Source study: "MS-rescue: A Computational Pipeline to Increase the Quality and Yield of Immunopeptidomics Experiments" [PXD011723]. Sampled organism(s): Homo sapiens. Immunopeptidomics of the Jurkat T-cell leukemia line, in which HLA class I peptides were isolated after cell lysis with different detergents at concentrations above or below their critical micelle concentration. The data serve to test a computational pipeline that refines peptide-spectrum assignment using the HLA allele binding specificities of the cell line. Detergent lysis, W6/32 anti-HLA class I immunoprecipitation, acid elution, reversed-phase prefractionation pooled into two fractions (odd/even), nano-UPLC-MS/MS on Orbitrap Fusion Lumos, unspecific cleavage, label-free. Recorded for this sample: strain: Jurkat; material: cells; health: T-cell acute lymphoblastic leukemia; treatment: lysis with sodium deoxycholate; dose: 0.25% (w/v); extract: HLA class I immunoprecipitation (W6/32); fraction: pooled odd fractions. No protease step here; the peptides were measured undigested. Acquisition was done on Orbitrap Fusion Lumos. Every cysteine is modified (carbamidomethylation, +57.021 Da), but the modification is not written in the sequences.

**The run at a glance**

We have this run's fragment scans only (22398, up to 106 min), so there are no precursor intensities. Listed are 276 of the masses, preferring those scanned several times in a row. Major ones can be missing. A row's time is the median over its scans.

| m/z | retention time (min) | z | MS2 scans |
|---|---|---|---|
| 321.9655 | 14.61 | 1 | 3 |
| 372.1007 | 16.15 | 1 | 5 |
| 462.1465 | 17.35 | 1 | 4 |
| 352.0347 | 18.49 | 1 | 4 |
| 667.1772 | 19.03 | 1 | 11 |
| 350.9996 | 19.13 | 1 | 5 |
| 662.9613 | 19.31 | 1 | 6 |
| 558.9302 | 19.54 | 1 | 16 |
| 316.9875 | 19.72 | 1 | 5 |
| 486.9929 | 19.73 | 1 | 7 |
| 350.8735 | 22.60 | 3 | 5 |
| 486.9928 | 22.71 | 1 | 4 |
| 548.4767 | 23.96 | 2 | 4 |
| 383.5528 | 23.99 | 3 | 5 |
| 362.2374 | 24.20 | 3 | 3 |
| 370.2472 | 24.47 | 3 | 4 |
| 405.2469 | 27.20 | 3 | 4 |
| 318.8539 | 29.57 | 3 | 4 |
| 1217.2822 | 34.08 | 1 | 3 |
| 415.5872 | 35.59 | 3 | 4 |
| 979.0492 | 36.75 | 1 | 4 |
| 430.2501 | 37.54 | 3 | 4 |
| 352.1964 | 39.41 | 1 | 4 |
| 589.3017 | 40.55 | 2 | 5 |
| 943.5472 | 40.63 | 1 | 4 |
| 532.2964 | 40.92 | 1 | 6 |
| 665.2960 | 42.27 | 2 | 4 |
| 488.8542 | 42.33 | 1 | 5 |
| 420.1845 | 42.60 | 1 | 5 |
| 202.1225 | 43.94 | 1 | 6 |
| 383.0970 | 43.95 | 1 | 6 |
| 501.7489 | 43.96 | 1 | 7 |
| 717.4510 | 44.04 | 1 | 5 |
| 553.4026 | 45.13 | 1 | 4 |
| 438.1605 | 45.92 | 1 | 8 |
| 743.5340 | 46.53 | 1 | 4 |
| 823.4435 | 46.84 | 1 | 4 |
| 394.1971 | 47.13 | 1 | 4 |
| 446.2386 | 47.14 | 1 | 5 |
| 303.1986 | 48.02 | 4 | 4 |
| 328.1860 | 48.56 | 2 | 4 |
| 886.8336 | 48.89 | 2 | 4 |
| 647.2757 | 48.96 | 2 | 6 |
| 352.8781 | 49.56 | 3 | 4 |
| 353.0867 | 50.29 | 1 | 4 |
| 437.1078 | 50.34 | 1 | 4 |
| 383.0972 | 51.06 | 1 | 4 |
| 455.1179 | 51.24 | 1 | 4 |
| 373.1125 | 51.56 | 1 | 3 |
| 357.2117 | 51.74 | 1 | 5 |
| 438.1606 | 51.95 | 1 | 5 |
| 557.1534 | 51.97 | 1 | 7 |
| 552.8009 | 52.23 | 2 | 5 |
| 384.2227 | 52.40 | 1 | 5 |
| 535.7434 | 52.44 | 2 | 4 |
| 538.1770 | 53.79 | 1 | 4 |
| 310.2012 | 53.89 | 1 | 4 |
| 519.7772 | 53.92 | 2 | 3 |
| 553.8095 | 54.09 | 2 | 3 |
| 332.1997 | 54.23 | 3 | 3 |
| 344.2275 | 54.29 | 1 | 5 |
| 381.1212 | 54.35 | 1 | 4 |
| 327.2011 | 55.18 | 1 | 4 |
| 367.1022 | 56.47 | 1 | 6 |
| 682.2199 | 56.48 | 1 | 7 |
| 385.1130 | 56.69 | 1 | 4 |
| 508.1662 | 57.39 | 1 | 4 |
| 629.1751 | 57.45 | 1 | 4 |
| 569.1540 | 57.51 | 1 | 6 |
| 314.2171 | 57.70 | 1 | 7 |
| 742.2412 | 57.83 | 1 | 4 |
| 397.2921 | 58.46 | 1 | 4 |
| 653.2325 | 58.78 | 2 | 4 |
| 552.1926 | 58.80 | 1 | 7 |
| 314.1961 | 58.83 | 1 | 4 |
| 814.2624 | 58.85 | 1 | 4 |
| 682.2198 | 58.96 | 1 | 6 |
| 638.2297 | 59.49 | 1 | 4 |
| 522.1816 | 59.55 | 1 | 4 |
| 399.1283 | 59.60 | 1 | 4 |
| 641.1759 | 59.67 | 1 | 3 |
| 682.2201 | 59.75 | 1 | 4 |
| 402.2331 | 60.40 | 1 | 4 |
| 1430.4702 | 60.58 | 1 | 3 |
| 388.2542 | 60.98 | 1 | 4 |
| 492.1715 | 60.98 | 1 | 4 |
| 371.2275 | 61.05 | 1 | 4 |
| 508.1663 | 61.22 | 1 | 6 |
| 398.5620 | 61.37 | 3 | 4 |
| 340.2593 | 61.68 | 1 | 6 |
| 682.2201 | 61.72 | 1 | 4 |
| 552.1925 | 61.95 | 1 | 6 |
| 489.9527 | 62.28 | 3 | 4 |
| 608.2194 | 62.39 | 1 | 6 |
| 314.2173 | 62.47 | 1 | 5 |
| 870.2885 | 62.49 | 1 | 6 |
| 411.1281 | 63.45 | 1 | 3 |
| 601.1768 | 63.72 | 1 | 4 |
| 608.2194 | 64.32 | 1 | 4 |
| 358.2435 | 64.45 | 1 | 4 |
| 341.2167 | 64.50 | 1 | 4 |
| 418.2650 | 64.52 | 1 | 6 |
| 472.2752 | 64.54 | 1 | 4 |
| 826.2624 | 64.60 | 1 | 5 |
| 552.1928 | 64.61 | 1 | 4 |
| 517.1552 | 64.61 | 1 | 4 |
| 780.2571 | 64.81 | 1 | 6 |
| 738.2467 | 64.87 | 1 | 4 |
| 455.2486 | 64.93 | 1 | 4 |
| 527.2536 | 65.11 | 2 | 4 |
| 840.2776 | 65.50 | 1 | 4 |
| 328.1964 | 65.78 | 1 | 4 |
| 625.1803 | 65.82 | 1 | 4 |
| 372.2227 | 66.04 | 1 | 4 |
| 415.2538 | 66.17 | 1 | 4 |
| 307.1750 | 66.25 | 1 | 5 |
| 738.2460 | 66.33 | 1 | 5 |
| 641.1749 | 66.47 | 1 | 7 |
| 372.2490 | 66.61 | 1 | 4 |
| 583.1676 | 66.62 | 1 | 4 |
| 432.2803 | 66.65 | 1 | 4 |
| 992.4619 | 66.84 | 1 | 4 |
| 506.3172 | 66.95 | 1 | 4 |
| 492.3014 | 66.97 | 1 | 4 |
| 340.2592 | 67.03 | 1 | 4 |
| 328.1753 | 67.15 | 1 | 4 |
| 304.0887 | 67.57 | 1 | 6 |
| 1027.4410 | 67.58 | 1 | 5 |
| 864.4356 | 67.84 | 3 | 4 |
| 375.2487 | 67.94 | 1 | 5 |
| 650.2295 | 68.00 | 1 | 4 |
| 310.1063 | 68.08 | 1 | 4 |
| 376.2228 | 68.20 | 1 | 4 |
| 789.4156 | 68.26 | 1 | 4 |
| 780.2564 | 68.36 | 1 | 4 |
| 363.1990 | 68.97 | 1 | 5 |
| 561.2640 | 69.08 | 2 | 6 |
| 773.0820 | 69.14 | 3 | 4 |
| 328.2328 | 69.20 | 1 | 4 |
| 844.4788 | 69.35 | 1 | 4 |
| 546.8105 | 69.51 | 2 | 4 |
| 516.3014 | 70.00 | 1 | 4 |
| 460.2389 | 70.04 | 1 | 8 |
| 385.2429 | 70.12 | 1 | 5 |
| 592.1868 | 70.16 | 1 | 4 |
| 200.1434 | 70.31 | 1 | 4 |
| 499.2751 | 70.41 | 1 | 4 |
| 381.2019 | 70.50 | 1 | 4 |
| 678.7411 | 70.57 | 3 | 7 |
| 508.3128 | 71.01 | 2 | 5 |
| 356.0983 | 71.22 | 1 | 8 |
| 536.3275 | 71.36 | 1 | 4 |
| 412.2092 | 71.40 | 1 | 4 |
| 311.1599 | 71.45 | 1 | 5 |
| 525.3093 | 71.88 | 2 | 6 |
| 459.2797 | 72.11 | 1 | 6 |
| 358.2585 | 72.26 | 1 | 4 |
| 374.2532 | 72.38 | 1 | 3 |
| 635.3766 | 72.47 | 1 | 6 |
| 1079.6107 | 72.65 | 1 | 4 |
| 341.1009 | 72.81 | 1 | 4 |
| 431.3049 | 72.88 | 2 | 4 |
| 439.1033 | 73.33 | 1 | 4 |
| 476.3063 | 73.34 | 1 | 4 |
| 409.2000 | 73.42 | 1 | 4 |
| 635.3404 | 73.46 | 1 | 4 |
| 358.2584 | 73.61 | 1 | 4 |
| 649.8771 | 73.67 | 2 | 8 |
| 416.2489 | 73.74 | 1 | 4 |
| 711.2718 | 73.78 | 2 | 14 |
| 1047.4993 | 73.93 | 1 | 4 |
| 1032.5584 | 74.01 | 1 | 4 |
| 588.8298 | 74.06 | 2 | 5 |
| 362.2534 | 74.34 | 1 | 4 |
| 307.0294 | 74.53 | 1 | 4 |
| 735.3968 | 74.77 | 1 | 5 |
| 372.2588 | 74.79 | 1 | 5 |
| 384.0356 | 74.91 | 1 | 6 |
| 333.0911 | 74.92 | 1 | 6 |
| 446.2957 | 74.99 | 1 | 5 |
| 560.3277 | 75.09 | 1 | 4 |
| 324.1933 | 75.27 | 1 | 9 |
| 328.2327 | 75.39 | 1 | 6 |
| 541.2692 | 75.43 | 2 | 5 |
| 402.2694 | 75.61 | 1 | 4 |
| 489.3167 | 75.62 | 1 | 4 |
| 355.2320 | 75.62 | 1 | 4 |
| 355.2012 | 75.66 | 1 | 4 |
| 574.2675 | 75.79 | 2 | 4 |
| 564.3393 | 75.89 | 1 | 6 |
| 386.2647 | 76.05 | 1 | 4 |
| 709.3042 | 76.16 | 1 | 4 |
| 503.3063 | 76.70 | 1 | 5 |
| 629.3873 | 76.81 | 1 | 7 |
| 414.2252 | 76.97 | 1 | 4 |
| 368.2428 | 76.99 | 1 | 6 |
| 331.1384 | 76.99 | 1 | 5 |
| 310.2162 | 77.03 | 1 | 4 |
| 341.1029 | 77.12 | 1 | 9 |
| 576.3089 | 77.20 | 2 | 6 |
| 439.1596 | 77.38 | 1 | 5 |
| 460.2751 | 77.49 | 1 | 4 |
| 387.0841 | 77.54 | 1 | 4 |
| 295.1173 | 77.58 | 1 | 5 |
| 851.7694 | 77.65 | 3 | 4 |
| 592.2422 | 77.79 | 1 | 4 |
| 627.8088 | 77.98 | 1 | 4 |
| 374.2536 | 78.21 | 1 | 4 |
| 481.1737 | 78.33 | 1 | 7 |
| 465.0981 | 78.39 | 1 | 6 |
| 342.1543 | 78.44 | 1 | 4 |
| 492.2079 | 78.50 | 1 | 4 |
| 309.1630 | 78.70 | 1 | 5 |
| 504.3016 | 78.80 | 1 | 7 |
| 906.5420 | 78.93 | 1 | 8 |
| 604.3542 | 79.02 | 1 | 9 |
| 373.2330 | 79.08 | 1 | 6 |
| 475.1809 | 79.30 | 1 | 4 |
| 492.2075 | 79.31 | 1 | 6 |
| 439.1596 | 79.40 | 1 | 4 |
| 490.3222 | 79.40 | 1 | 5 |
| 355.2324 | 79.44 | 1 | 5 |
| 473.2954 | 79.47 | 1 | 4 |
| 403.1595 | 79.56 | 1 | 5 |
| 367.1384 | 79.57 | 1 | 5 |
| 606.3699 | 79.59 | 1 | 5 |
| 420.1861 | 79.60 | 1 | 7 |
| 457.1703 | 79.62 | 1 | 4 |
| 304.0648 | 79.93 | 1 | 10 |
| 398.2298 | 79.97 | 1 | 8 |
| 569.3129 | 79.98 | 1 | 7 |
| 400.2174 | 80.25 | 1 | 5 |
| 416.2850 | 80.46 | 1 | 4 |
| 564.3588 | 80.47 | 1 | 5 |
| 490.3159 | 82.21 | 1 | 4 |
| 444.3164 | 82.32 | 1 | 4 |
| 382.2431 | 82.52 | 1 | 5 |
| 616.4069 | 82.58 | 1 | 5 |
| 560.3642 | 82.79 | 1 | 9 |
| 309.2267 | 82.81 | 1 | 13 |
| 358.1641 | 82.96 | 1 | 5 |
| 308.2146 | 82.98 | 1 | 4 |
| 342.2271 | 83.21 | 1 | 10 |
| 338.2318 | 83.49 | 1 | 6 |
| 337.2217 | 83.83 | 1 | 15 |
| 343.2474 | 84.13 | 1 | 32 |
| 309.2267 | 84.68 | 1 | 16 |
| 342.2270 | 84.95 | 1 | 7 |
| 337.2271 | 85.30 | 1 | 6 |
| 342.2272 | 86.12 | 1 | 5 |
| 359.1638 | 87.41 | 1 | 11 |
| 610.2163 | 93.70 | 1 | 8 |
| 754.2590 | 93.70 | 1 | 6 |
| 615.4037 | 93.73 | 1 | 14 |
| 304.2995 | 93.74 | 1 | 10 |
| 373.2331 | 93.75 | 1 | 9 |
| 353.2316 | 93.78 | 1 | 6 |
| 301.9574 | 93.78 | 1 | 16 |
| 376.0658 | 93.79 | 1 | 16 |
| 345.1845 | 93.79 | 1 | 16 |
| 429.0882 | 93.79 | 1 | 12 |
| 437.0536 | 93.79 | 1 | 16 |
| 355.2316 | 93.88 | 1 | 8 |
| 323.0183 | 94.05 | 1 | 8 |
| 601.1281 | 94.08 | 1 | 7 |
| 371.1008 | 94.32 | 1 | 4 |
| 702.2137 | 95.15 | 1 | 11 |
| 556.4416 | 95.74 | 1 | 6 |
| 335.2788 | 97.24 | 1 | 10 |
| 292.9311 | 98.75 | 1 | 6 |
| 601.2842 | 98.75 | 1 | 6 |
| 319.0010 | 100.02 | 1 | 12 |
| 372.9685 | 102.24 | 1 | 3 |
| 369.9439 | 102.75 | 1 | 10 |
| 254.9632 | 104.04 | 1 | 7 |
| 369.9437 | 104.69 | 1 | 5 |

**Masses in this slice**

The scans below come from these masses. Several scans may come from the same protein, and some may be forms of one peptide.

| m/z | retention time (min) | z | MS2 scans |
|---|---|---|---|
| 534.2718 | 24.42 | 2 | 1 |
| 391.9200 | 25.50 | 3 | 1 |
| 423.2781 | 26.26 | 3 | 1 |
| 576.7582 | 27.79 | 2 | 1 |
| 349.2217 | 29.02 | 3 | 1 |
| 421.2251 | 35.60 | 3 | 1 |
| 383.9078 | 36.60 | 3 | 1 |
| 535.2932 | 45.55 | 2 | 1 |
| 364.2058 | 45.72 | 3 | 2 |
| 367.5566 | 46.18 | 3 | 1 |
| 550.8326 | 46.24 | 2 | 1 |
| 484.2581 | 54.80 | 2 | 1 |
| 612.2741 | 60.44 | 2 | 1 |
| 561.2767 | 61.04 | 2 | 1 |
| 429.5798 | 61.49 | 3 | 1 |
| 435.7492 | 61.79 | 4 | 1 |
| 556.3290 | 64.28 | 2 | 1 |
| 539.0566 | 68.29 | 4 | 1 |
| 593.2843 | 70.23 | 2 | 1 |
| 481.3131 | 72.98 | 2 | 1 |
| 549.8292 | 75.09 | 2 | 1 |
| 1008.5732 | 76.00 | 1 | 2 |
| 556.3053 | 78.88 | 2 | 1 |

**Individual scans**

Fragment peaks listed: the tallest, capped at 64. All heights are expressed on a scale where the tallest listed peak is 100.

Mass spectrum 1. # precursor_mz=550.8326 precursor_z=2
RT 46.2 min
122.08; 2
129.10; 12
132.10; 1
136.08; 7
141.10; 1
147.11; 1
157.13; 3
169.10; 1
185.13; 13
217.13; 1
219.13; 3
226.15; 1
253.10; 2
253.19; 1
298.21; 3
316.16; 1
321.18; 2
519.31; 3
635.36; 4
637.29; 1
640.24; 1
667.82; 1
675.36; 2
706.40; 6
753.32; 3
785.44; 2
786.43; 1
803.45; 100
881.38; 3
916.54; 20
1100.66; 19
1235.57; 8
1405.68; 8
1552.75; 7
Peptide candidates:
#1 ALLPAGFRQK [very strong, 99%]
Protein: Tropomodulin-3 (TMOD3, Q9NYL9)
Marked peaks:
803.45  y7
916.54  y8
1100.66  p
185.13  b2
129.10  y1-H2O
706.40  y6
635.36  y5
157.13  a2
298.21  b3
141.10  PA-CO internal
169.10  PA internal
147.11  y1
786.43  y7-NH3

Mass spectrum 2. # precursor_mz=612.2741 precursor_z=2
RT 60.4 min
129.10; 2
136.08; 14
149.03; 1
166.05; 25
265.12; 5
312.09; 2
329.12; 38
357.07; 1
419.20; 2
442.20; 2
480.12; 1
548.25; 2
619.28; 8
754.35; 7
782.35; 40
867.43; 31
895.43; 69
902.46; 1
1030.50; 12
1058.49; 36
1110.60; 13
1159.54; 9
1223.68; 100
Peptide candidates:
#1 RFDEAYIYM(ox) [very strong, 99%]
Protein: Tetratricopeptide repeat protein 19, mitochondrial (TTC19, Q6DKK2)
Marked peaks:
895.43  b7
782.35  b6
329.12  y2
1058.49  b8
867.43  a7
166.05  y1
136.08  imm Y
1030.50  a8
619.28  b5
754.35  a6
265.12  y2-CH4SO
442.20  y3
548.25  b4
419.20  b3

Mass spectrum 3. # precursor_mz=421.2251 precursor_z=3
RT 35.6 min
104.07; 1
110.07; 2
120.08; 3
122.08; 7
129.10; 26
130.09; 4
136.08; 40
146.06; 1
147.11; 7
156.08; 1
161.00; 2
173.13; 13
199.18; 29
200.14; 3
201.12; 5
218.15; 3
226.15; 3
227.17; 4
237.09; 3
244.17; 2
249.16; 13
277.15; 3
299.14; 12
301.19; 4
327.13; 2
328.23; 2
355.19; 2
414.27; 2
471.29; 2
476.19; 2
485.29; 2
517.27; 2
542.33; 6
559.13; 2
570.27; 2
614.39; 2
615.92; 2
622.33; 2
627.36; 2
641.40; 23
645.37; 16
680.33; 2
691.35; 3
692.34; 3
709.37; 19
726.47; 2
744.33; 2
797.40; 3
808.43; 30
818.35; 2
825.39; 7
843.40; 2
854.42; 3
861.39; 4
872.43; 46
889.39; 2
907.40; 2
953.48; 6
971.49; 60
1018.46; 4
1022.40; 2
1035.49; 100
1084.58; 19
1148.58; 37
Peptide candidates:
#1 LLYYSRTM(ox)AK [very strong, 99%]
Protein: Small integral membrane protein 26 (SMIM26, A0A096LP01)
Marked peaks:
1035.49  y8
971.49  y8-CH4SO
872.43  y7
136.08  imm Y
1148.58  y9
808.43  y7-CH4SO
199.18  a2
129.10  y1-H2O
1084.58  y9-CH4SO
709.37  y6
645.37  y6-CH4SO
249.16  LY-CO internal
299.14  YY-CO internal
147.11  y1
201.12  y2-NH3
227.17  b2
130.09  y1-NH3
301.19  y3-CH4SO
1018.46  y8-NH3
218.15  y2
854.42  y7-H2O
200.14  y2-H2O
277.15  LY internal
691.35  y6-H2O
692.34  y6-NH3
622.33  y5
355.19  y6^2+
327.13  YY internal
570.27  YYSR internal

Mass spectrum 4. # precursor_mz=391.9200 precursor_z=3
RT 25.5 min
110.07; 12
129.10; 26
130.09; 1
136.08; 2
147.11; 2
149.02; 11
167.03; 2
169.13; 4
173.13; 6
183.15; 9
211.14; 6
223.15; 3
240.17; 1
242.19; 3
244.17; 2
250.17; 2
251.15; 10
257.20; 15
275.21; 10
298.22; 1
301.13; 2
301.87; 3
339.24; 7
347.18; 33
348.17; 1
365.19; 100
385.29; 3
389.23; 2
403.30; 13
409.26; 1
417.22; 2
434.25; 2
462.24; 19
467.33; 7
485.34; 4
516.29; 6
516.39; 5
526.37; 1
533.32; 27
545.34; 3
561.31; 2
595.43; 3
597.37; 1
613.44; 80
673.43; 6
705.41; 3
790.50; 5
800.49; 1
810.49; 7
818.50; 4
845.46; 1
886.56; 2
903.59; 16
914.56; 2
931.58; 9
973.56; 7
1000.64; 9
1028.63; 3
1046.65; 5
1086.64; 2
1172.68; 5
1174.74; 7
Peptide candidates:
#1 HLNPVPIKKK [very strong, 99%]
Protein: Putative protein T-ENOL (CDIPTOSP, P0DO92)
Marked peaks:
365.19  b3
613.44  y5
347.18  b3-H2O
533.32  a5
129.10  y1-H2O
462.24  b4
257.20  y2-H2O
403.30  y3
110.07  imm H
251.15  b2
275.21  y2
183.15  PI-CO internal
467.33  PIKK internal
339.24  PIK internal
211.14  PI internal
516.39  y4
242.19  IK internal
385.29  y3-H2O
223.15  a2
561.31  b5
147.11  y1
434.25  a4
130.09  y1-NH3
348.17  b3-NH3
Likely interfering peptide: SLYHKLREK (3+), giving y4 545.34, y5 673.43, y6 810.49, y7 973.56, y8 1086.64

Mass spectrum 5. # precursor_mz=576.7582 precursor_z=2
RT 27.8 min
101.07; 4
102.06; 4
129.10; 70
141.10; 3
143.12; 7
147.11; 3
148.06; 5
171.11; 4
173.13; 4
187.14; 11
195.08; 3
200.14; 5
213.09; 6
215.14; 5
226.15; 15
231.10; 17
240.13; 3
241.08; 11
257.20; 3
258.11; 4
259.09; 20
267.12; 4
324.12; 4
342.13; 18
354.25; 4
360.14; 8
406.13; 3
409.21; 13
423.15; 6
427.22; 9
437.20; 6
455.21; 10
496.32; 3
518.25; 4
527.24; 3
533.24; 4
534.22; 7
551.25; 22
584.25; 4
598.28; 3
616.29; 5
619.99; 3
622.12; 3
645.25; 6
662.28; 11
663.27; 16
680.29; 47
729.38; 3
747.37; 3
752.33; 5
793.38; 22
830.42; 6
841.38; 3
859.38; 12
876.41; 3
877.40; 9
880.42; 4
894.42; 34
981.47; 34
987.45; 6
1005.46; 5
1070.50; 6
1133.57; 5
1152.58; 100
Peptide candidates:
#1 EETIEKM(ox)QE [very strong, 99%]
Protein: Large ribosomal subunit protein uL24 (RPL26, P61254)
Marked peaks:
680.29  y5
894.42  y7
551.25  y4
793.38  y6
259.09  b2
342.13  b3-H2O
231.10  a2
663.27  y5-NH3
859.38  b7-H2O
241.08  b2-H2O
662.28  y5-H2O
187.14  TI-CO internal
455.21  b4-H2O
877.40  b7
360.14  b3
534.22  y4-NH3
830.42  y7-CH4SO
423.15  y3
987.45  b8-H2O
1005.46  b8
148.06  y1
616.29  y5-CH4SO
215.14  TI internal
533.24  y4-H2O
584.25  b5-H2O
101.07  imm Q
102.06  a1
258.11  y2-H2O
406.13  y3-NH3
876.41  y7-H2O
729.38  y6-CH4SO

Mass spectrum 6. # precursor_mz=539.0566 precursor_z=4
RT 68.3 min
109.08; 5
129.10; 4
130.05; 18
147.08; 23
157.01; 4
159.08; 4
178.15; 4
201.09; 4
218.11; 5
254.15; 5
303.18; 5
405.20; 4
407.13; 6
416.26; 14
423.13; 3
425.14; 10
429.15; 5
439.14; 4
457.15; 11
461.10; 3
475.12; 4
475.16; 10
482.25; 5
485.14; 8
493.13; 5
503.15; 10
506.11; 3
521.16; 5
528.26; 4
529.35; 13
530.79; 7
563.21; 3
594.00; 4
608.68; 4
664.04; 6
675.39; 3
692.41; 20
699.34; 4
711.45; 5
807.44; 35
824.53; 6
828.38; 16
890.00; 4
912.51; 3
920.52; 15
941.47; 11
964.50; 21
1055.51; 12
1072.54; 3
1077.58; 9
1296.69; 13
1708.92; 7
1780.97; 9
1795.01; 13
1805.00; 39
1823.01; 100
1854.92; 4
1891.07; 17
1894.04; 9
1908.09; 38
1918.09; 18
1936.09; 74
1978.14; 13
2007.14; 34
Peptide candidates:
#1 AIRNDEELNKLLGRVTIAQ [strong, 90%]
Protein: Histone H2A type 1-C (H2AC6, Q93077) (or a close relative)
Marked peaks:
1823.01  b16
1936.09  b17
1805.00  b16-H2O
1908.09  a17
2007.14  b18
147.08  y1
130.05  y1-NH3
1918.09  b17-H2O
828.38  b7
1795.01  a16
1296.69  b11
1055.51  b9
941.47  b8
218.11  y2
201.09  y2-NH3
699.34  b6
528.26  b9^2+

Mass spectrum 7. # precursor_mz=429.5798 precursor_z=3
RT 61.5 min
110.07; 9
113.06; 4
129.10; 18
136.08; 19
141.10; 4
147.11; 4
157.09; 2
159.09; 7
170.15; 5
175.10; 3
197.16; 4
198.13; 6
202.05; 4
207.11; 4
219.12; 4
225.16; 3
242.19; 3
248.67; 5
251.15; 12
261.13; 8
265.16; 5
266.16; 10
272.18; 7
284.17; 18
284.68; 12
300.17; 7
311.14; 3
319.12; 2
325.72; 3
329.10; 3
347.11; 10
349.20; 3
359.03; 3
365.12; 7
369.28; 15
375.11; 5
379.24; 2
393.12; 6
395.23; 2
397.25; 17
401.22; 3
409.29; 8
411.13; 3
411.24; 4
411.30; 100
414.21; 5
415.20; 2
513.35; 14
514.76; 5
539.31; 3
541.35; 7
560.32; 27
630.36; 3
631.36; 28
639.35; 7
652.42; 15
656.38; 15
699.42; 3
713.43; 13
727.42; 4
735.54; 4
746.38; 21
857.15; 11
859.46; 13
Peptide candidates:
#1 KLWLDAYLHK [very strong, 99%]
Protein: Acyl-CoA 6-desaturase (FADS2, O95864)
Marked peaks:
631.36  y5
560.32  y4
746.38  y6
136.08  imm Y
129.10  y1-H2O
284.17  y2
397.25  y3
656.38  b5
513.35  a4
859.46  y7
266.16  y2-H2O
110.07  imm H
639.35  b5-NH3
541.35  b4
159.09  imm W
514.76  y8-NH3^2+
414.21  YLH internal
727.42  b6
147.11  y1
411.24  b3-NH3
225.16  b2-NH3
242.19  b2
699.42  a6
379.24  y3-H2O
415.20  WLD internal

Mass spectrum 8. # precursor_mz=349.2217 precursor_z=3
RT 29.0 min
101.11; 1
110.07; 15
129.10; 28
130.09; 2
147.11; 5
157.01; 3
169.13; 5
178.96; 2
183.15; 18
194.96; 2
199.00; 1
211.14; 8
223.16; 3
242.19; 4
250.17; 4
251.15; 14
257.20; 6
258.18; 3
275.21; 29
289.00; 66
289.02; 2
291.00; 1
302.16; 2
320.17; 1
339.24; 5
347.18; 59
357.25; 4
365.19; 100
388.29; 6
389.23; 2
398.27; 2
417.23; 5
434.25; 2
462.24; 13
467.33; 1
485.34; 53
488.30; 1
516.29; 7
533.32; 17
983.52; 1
Relative to scan 4, the neutral mass is about 128.09 Da lighter. Recurring here: scan 4's b2, b3, b4, y1 and y2. Shifted by that mass: scan 4's y4 to 388.29 (y3 here), y5 to 485.34 (y4 here).
Peptide candidates:
#1 HLNPVPIKK [very strong, 99%]
Protein: Putative protein T-ENOL (CDIPTOSP, P0DO92)
Marked peaks:
365.19  b3
347.18  b3-H2O
485.34  y4
275.21  y2
129.10  y1-H2O
183.15  PI-CO internal
110.07  imm H
251.15  b2
462.24  b4
211.14  PI internal
257.20  y2-H2O
388.29  y3
147.11  y1
339.24  PIK internal
242.19  IK internal
223.16  a2
258.18  y2-NH3
434.25  a4
130.09  y1-NH3
467.33  y4-H2O
101.11  imm K

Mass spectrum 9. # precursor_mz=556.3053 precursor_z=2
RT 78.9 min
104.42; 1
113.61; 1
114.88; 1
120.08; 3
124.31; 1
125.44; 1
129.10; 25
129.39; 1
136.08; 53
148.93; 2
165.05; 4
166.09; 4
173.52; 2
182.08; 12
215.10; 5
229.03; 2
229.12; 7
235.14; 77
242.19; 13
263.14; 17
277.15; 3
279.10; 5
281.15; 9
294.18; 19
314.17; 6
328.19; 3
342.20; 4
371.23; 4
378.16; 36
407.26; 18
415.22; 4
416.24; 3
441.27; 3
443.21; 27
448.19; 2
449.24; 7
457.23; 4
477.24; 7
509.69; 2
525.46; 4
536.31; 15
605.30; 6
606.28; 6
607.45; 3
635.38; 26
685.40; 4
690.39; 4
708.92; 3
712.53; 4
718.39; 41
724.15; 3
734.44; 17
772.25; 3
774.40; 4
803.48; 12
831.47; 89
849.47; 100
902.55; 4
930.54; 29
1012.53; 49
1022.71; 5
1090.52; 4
Peptide candidates:
#1 VYDVVELKF [very strong, 99%]
Protein: Cleavage and polyadenylation specificity factor subunit 7 (CPSF7, Q8N684)
Marked peaks:
849.47  y7
235.14  a2
136.08  imm Y
1012.53  y8
378.16  b3
443.21  DVVE internal
635.38  y5
294.18  y2
407.26  y3
263.14  b2
734.44  y6
536.31  y4
242.19  LK internal
449.24  a4
229.12  VE internal
477.24  b4
314.17  DVV internal
279.10  YD internal
215.10  DV internal
166.09  y1
342.20  VEL internal
371.23  ELK internal
120.08  imm F
328.19  VVE internal
277.15  y2-NH3
441.27  VVEL internal

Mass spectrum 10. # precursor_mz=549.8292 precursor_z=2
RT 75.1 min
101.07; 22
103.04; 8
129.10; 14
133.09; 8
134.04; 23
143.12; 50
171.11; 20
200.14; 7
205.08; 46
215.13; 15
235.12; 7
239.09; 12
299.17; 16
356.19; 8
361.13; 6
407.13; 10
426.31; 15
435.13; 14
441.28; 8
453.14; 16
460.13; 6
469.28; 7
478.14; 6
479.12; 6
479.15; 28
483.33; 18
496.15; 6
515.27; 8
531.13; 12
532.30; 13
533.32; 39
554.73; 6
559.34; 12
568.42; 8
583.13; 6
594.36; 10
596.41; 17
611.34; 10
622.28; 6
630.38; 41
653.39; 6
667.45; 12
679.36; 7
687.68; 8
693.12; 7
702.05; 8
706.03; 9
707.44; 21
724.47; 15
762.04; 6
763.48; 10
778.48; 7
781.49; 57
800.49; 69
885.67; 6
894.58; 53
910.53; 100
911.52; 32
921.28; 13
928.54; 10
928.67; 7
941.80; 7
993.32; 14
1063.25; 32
Peptide candidates:
#1 GIQGLAKLIAD [very strong, 99%]
Protein: Flap endonuclease 1 (FEN1, P39748)
Marked peaks:
910.53  y9-H2O
800.49  y8
781.49  b8
894.58  b9
143.12  a2
205.08  y2
630.38  y6
911.52  y9-NH3
134.04  y1
101.07  imm Q
171.11  b2
299.17  b3
426.31  LAKL internal
559.34  y5
928.54  y9
763.48  b8-H2O
356.19  b4
441.28  a5
200.14  AK internal
469.28  b5

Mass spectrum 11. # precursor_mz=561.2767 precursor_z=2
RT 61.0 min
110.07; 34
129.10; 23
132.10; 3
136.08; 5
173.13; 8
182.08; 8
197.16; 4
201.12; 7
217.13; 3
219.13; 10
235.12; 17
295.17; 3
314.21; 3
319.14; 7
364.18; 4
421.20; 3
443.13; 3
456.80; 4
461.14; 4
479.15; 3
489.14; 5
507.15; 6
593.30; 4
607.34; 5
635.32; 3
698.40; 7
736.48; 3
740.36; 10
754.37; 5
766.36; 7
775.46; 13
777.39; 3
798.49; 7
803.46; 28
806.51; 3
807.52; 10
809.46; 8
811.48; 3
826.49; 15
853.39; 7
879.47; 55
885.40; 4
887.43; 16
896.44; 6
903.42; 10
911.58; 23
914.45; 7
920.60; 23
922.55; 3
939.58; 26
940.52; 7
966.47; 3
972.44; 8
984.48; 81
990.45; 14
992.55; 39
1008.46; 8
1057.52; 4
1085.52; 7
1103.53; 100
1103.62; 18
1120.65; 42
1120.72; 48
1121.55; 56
Peptide candidates:
#1 HPFFKDMSL [very strong, 99%]
Protein: Cell division cycle 7-related protein kinase (CDC7, O00311)
Marked peaks:
984.48  y8
1121.55  p
110.07  imm H
235.12  b2
887.43  y7
990.45  b8
740.36  y6
219.13  y2
903.42  b7
972.44  b8-H2O
201.12  y2-H2O
766.36  PFFKDM internal
754.37  b6-H2O
593.30  y5
364.18  b3-H2O
885.40  b7-H2O
635.32  PFFKD internal
132.10  y1
966.47  y8-H2O

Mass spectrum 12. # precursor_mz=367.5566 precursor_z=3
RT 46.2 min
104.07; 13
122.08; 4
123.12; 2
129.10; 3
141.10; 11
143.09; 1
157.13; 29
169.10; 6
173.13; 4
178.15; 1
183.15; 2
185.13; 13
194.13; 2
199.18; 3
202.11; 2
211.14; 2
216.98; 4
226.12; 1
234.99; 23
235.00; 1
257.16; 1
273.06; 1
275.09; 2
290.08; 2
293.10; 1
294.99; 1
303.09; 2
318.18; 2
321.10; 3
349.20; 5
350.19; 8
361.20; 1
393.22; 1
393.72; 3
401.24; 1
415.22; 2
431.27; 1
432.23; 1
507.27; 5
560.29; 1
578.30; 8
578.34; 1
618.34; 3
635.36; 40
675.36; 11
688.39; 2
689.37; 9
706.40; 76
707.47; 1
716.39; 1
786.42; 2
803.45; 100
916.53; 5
The same neutral mass as scan 1, at another charge and at about the same time. The peaks in common include scan 1's b2, y5, y6, y7 and y8.
Peptide candidates:
#1 ALLPAGFRQK [very strong, 99%]
Protein: Tropomodulin-3 (TMOD3, Q9NYL9)
Marked peaks:
803.45  y7
706.40  y6
635.36  y5
157.13  a2
185.13  b2
141.10  PA-CO internal
689.37  y6-NH3
169.10  PA internal
916.53  y8
393.72  y7-NH3^2+
618.34  y5-NH3
129.10  y1-H2O
211.14  LP internal
183.15  LP-CO internal
318.18  y5^2+
786.42  y7-NH3
578.34  y4
361.20  GFR internal
432.23  FRQ internal
226.12  PAG internal
431.27  y3

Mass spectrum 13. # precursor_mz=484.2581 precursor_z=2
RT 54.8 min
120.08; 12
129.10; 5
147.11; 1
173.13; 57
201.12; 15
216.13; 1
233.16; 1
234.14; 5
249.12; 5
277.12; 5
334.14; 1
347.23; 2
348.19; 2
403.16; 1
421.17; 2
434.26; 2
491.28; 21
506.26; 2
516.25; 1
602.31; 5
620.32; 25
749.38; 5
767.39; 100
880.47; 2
Peptide candidates:
#1 SLFEGSLSK [very strong, 99%]
Protein: G2/M phase-specific E3 ubiquitin-protein ligase (G2E3, Q7L622)
Marked peaks:
767.39  y7
173.13  a2
620.32  y6
491.28  y5
201.12  b2
120.08  imm F
749.38  y7-H2O
234.14  y2
602.31  y6-H2O
249.12  FE-CO internal
129.10  y1-H2O
277.12  FE internal
347.23  y3
421.17  FEGS internal
434.26  y4
880.47  y8
348.19  b3
516.25  b5-H2O
334.14  FEG internal
147.11  y1
216.13  y2-H2O

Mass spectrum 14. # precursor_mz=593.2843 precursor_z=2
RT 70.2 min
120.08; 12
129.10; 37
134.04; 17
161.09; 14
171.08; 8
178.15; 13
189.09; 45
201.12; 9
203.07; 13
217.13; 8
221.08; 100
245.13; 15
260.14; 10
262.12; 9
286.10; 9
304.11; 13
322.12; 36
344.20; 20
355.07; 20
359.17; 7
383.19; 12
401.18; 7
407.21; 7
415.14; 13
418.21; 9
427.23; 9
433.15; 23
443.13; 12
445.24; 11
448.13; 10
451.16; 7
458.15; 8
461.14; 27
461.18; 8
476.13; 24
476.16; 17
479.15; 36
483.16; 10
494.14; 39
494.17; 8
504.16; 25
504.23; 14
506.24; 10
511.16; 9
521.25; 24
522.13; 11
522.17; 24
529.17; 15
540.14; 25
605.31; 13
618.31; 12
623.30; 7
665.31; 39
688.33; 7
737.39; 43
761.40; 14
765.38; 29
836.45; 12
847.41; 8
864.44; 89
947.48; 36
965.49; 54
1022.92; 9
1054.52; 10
Peptide candidates:
#1 MKFNPFVTSD [very strong, 99%]
Protein: Large ribosomal subunit protein uL24 (RPL26, P61254) (or a close relative)
Marked peaks:
221.08  y2
864.44  b7
965.49  b8
189.09  TS internal
665.31  y6
322.12  y3
947.48  b8-H2O
765.38  b6
521.25  b4
344.20  PFV internal
134.04  y1
245.13  PF internal
161.09  TS-CO internal
504.23  b4-NH3
304.11  y3-H2O
203.07  y2-H2O
120.08  imm F
383.19  b6^2+
836.45  a7
618.31  b5
445.24  PFVT internal
506.24  FNPF internal
1054.52  y9
260.14  b2
201.12  VT internal
262.12  FN internal
217.13  PF-CO internal
171.08  TS-H2O internal
847.41  b7-NH3
407.21  b3
359.17  FNP internal

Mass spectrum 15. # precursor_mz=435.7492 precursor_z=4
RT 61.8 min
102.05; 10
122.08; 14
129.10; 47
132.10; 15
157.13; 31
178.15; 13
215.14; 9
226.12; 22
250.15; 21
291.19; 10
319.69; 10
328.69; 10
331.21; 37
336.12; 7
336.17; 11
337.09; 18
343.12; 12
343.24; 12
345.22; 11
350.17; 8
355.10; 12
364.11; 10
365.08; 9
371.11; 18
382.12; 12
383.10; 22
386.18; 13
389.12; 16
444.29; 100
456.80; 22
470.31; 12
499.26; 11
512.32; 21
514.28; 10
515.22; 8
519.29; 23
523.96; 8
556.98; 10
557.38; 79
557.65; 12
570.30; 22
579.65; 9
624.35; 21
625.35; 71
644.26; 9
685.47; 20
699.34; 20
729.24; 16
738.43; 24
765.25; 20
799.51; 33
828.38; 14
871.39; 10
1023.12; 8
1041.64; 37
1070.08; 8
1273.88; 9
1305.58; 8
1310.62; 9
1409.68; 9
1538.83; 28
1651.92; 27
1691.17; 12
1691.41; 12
Peptide candidates:
#1 AIRNDEELNKLLGRV [very strong, 99%]
Protein: Histone H2A type 1-C (H2AC6, Q93077) (or a close relative)
Marked peaks:
444.29  y4
557.38  y5
331.21  y3
1041.64  y9
799.51  y7
157.13  a2
1538.83  y13-NH3
1651.92  y14-NH3
519.29  y13^3+
570.30  b5
456.80  y8^2+
512.32  y9-H2O^2+
699.34  b6
685.47  y6
828.38  b7
386.18  RND internal
343.24  y6^2+
499.26  IRND internal
102.05  imm E
556.98  y14^3+
350.17  b6^2+
515.22  RNDE internal

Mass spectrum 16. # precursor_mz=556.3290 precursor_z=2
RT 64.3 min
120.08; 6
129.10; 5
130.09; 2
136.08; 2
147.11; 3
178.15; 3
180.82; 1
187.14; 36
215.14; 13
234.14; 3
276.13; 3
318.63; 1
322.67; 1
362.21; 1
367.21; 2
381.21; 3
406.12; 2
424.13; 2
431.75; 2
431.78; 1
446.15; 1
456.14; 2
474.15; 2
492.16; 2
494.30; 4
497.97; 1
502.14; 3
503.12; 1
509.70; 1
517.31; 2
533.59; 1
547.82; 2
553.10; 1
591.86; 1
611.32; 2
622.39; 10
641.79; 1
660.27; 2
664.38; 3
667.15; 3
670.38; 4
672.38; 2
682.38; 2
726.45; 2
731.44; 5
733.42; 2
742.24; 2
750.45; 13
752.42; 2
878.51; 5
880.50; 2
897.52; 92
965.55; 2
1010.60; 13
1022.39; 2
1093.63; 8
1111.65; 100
Peptide candidates:
#1 TLFQKLFSK [very strong, 99%]
Protein: Folliculin-interacting protein 1 (FNIP1, Q8TF40)
Marked peaks:
1111.65  p
897.52  y7
187.14  a2
750.45  y6
215.14  b2
1010.60  y8
622.39  y5
120.08  imm F
129.10  y1-H2O
878.51  b7
731.44  b6
494.30  y4
381.21  y3
234.14  y2
147.11  y1
276.13  FQ internal
733.42  y6-NH3
965.55  b8
517.31  LFQK internal
130.09  y1-NH3
367.21  y6-NH3^2+
362.21  b3

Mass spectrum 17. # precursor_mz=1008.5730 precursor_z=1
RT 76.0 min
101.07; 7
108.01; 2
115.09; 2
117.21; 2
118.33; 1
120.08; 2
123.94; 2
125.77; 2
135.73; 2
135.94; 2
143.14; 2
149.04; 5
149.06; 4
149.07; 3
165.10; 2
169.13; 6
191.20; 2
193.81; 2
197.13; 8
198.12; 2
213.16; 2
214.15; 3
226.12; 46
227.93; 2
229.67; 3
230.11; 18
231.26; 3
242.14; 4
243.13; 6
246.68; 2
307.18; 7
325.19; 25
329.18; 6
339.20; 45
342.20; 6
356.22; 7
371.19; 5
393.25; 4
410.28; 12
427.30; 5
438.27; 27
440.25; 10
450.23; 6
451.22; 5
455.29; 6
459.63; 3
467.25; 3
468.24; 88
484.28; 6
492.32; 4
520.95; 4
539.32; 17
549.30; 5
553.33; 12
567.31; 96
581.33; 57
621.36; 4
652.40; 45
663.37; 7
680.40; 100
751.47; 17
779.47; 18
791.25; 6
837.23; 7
Peptide candidates:
#1 VPQLEIVPN [very strong, 99%]
Protein: Alpha-S1-casein (CSN1S1, P02662, Bos taurus), a common contaminant
Marked peaks:
680.40  b6
567.31  b5
468.24  PQLE internal
581.33  PQLEI internal
339.20  PQL internal
652.40  a6
438.27  b4
325.19  b3
230.11  y2
779.47  b7
751.47  a7
539.32  a5
410.28  a4
197.13  b2
101.07  imm Q
663.37  b6-NH3
356.22  LEI internal
455.29  LEIV internal
329.18  y3
169.13  a2
484.28  QLEI internal
342.20  EIV internal
371.19  QLE internal
549.30  b5-H2O

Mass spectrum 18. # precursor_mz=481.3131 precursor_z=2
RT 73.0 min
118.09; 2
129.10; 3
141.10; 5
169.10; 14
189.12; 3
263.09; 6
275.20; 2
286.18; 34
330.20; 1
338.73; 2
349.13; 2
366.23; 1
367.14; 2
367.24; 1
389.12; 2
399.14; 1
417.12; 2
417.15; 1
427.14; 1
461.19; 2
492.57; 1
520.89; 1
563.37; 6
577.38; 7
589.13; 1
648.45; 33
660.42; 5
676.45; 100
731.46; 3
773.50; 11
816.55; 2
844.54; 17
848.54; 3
Peptide candidates:
#1 LPRLPVPAV [very strong, 99%]
Protein: Carnitine O-palmitoyltransferase 1, liver isoform (CPT1A, P50416)
Marked peaks:
676.45  b6
286.18  y3
648.45  a6
844.54  b8
169.10  PA internal
773.50  b7
577.38  b5
563.37  PRLPV internal
660.42  PRLPVP internal
141.10  PA-CO internal
848.54  y8
189.12  y2
338.73  b6^2+
118.09  y1
367.24  b3

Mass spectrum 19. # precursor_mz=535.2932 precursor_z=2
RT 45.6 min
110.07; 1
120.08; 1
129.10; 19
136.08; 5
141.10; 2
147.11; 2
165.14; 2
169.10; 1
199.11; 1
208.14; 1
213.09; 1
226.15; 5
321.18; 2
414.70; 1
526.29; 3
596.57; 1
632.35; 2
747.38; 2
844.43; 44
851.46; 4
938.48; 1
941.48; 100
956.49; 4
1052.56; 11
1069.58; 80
Peptide candidates:
#1 KPPDRWASL [very strong, 99%]
Protein: Unconventional myosin-VIIb (MYO7B, Q6PIF6)
Marked peaks:
941.48  y8
1069.58  p
844.43  y7
226.15  b2
526.29  p-H2O^2+
747.38  y6
632.35  y5
938.48  b8
208.14  b2-H2O
213.09  PD internal

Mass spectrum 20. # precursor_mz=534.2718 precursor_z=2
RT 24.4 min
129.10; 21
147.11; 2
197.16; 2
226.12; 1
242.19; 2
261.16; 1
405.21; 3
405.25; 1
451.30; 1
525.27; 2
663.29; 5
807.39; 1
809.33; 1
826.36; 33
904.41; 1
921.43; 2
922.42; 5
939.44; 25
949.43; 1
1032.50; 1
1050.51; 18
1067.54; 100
Peptide candidates:
#1 KLYEEGSNK [very strong, 99%]
Protein: Proteasome subunit alpha type-3 (PSMA3, P25788)
Marked peaks:
1067.54  p
826.36  y7
939.44  y8
129.10  y1-H2O
922.42  y8-NH3
663.29  y6
405.21  y4
921.43  b8
242.19  b2
525.27  p-H2O^2+
147.11  y1
807.39  b7
261.16  y2
405.25  b3
809.33  y7-NH3
904.41  b8-NH3

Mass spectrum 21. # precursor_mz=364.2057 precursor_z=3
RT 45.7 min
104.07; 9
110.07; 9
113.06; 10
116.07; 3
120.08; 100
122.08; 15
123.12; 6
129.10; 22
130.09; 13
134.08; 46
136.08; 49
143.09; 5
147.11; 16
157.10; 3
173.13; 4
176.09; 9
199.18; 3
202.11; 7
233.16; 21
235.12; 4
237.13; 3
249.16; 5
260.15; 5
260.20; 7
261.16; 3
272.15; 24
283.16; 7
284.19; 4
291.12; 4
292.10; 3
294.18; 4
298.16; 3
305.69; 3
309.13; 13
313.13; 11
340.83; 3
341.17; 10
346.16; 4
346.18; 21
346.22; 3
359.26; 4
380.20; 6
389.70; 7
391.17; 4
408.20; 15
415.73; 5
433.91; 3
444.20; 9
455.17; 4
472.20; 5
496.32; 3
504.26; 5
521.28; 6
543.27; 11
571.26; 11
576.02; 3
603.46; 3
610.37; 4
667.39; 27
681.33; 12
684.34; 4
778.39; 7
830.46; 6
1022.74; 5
Peptide candidates:
#1 FLYGNHVLK [very strong, 99%]
Protein: 60S ribosome subunit biogenesis protein NIP7 homolog (NIP7, Q9Y221)
Marked peaks:
120.08  imm F
136.08  imm Y
667.39  y6
129.10  y1-H2O
233.16  a2
147.11  y1
408.20  GNHV internal
309.13  GNH internal
130.09  y1-NH3
110.07  imm H
260.20  y2
830.46  y7
472.20  YGNH internal
415.73  y7^2+
359.26  y3
610.37  y5
496.32  y4
305.69  y5^2+
237.13  HV internal
261.16  b2

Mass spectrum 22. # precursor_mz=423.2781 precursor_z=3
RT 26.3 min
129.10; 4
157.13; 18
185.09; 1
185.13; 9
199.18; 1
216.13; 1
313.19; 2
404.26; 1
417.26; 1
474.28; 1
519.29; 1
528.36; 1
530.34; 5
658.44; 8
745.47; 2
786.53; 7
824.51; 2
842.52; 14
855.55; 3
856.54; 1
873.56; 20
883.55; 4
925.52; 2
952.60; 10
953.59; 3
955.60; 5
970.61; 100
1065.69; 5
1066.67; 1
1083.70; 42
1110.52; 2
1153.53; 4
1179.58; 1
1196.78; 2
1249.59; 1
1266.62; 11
Peptide candidates:
#1 AIIPSKKLRNK [very strong, 99%]
Protein: Small ribosomal subunit protein eS17 (RPS17, P08708)
Marked peaks:
970.61  y8
1083.70  y9
873.56  y7
157.13  a2
952.60  y8-H2O
185.13  b2
658.44  y5
786.53  y6
530.34  y4
1065.69  y9-H2O
129.10  y1-H2O
953.59  y8-NH3
855.55  y7-H2O
1196.78  y10
313.19  PSK internal
417.26  y3
216.13  SK internal
856.54  y7-NH3
185.09  PS internal
1066.67  y9-NH3

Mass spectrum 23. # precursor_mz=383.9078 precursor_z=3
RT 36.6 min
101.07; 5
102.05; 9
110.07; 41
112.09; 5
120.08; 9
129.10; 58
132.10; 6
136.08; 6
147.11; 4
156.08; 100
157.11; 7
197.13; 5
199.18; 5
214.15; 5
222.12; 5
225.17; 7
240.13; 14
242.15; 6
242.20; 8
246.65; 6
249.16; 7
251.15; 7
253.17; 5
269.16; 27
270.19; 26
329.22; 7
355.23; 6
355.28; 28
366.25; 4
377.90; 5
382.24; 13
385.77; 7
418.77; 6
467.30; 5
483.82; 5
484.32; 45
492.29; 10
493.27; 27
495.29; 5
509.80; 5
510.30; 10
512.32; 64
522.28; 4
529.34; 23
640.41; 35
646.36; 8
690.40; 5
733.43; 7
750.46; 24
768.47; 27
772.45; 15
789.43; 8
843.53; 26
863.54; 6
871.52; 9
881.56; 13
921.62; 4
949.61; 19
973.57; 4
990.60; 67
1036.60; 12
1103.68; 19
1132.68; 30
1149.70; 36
Peptide candidates:
#1 RLLEKQLLH [very strong, 99%]
Protein: Gem-associated protein 4 (GEMIN4, P57678)
Marked peaks:
156.08  y1
512.32  b4
484.32  a4
110.07  imm H
1149.70  p
640.41  b5
355.28  a3
493.27  y4-NH3
768.47  b6
269.16  y2
270.19  b2
750.46  b6-H2O
881.56  b7
382.24  y3
492.29  y4-H2O
510.30  y4
102.05  imm E
242.20  a2
251.15  y2-H2O
863.54  b7-H2O
355.23  QLL internal
242.15  QL internal
495.29  b4-NH3
101.07  imm Q
253.17  b2-NH3
377.90  p-H2O^3+
214.15  QL-CO internal
112.09  imm R-NH3
366.25  b3-NH3

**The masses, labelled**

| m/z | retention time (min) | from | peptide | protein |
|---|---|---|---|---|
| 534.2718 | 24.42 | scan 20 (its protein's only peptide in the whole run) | KLYEEGSNK | PSMA3 (rests on one peptide) |
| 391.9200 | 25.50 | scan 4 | HLNPVPIKKK | CDIPTOSP |
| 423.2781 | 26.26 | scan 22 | AIIPSKKLRNK | RPS17 |
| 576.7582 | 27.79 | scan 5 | EETIEKM(ox)QE | RPL26 |
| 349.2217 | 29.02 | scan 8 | HLNPVPIKK | CDIPTOSP |
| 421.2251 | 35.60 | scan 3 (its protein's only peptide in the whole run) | LLYYSRTM(ox)AK | SMIM26 (rests on one peptide) |
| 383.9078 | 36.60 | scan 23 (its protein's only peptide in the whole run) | RLLEKQLLH | GEMIN4 (rests on one peptide) |
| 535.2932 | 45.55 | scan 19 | KPPDRWASL | MYO7B |
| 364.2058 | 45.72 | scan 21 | FLYGNHVLK | NIP7 |
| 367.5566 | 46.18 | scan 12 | ALLPAGFRQK | TMOD3 |
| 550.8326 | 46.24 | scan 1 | ALLPAGFRQK | TMOD3 |
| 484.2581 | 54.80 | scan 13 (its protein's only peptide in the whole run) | SLFEGSLSK | G2E3 (rests on one peptide) |
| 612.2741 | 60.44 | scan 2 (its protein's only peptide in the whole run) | RFDEAYIYM(ox) | TTC19 (rests on one peptide) |
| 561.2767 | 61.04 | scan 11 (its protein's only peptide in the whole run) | HPFFKDMSL | CDC7 (rests on one peptide) |
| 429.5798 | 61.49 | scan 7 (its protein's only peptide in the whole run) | KLWLDAYLHK | FADS2 (rests on one peptide) |
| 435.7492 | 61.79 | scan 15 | AIRNDEELNKLLGRV | H2AC6 (or a close relative) |
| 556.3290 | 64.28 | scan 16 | TLFQKLFSK | FNIP1 |
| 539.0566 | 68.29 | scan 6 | AIRNDEELNKLLGRVTIAQ | H2AC6 (or a close relative) |
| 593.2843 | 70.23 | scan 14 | MKFNPFVTSD | RPL26 (or a close relative) |
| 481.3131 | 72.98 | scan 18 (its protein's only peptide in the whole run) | LPRLPVPAV | CPT1A (rests on one peptide) |
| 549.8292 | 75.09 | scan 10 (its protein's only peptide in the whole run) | GIQGLAKLIAD | FEN1 (rests on one peptide) |
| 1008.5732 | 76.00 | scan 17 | VPQLEIVPN | CSN1S1 of Bos taurus, a contaminant |
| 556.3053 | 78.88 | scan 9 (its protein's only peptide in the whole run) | VYDVVELKF | CPSF7 (rests on one peptide) |

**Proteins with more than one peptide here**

- Scans 4 and 8: 2 peptides of Putative protein T-ENOL (CDIPTOSP, P0DO92). These scans cover residues 56-65 of its 83 residues.
- Scans 5 and 14: 2 peptides of Large ribosomal subunit protein uL24 (RPL26, P61254). These scans cover residues 1-10 and 137-145 of its 145 residues. 1 of the peptides could also come from a close relative.
- Scans 6 and 15: 2 peptides of Histone H2A type 1-C (H2AC6, Q93077). These scans cover residues 87-105 of its 130 residues. Each could also come from a close relative.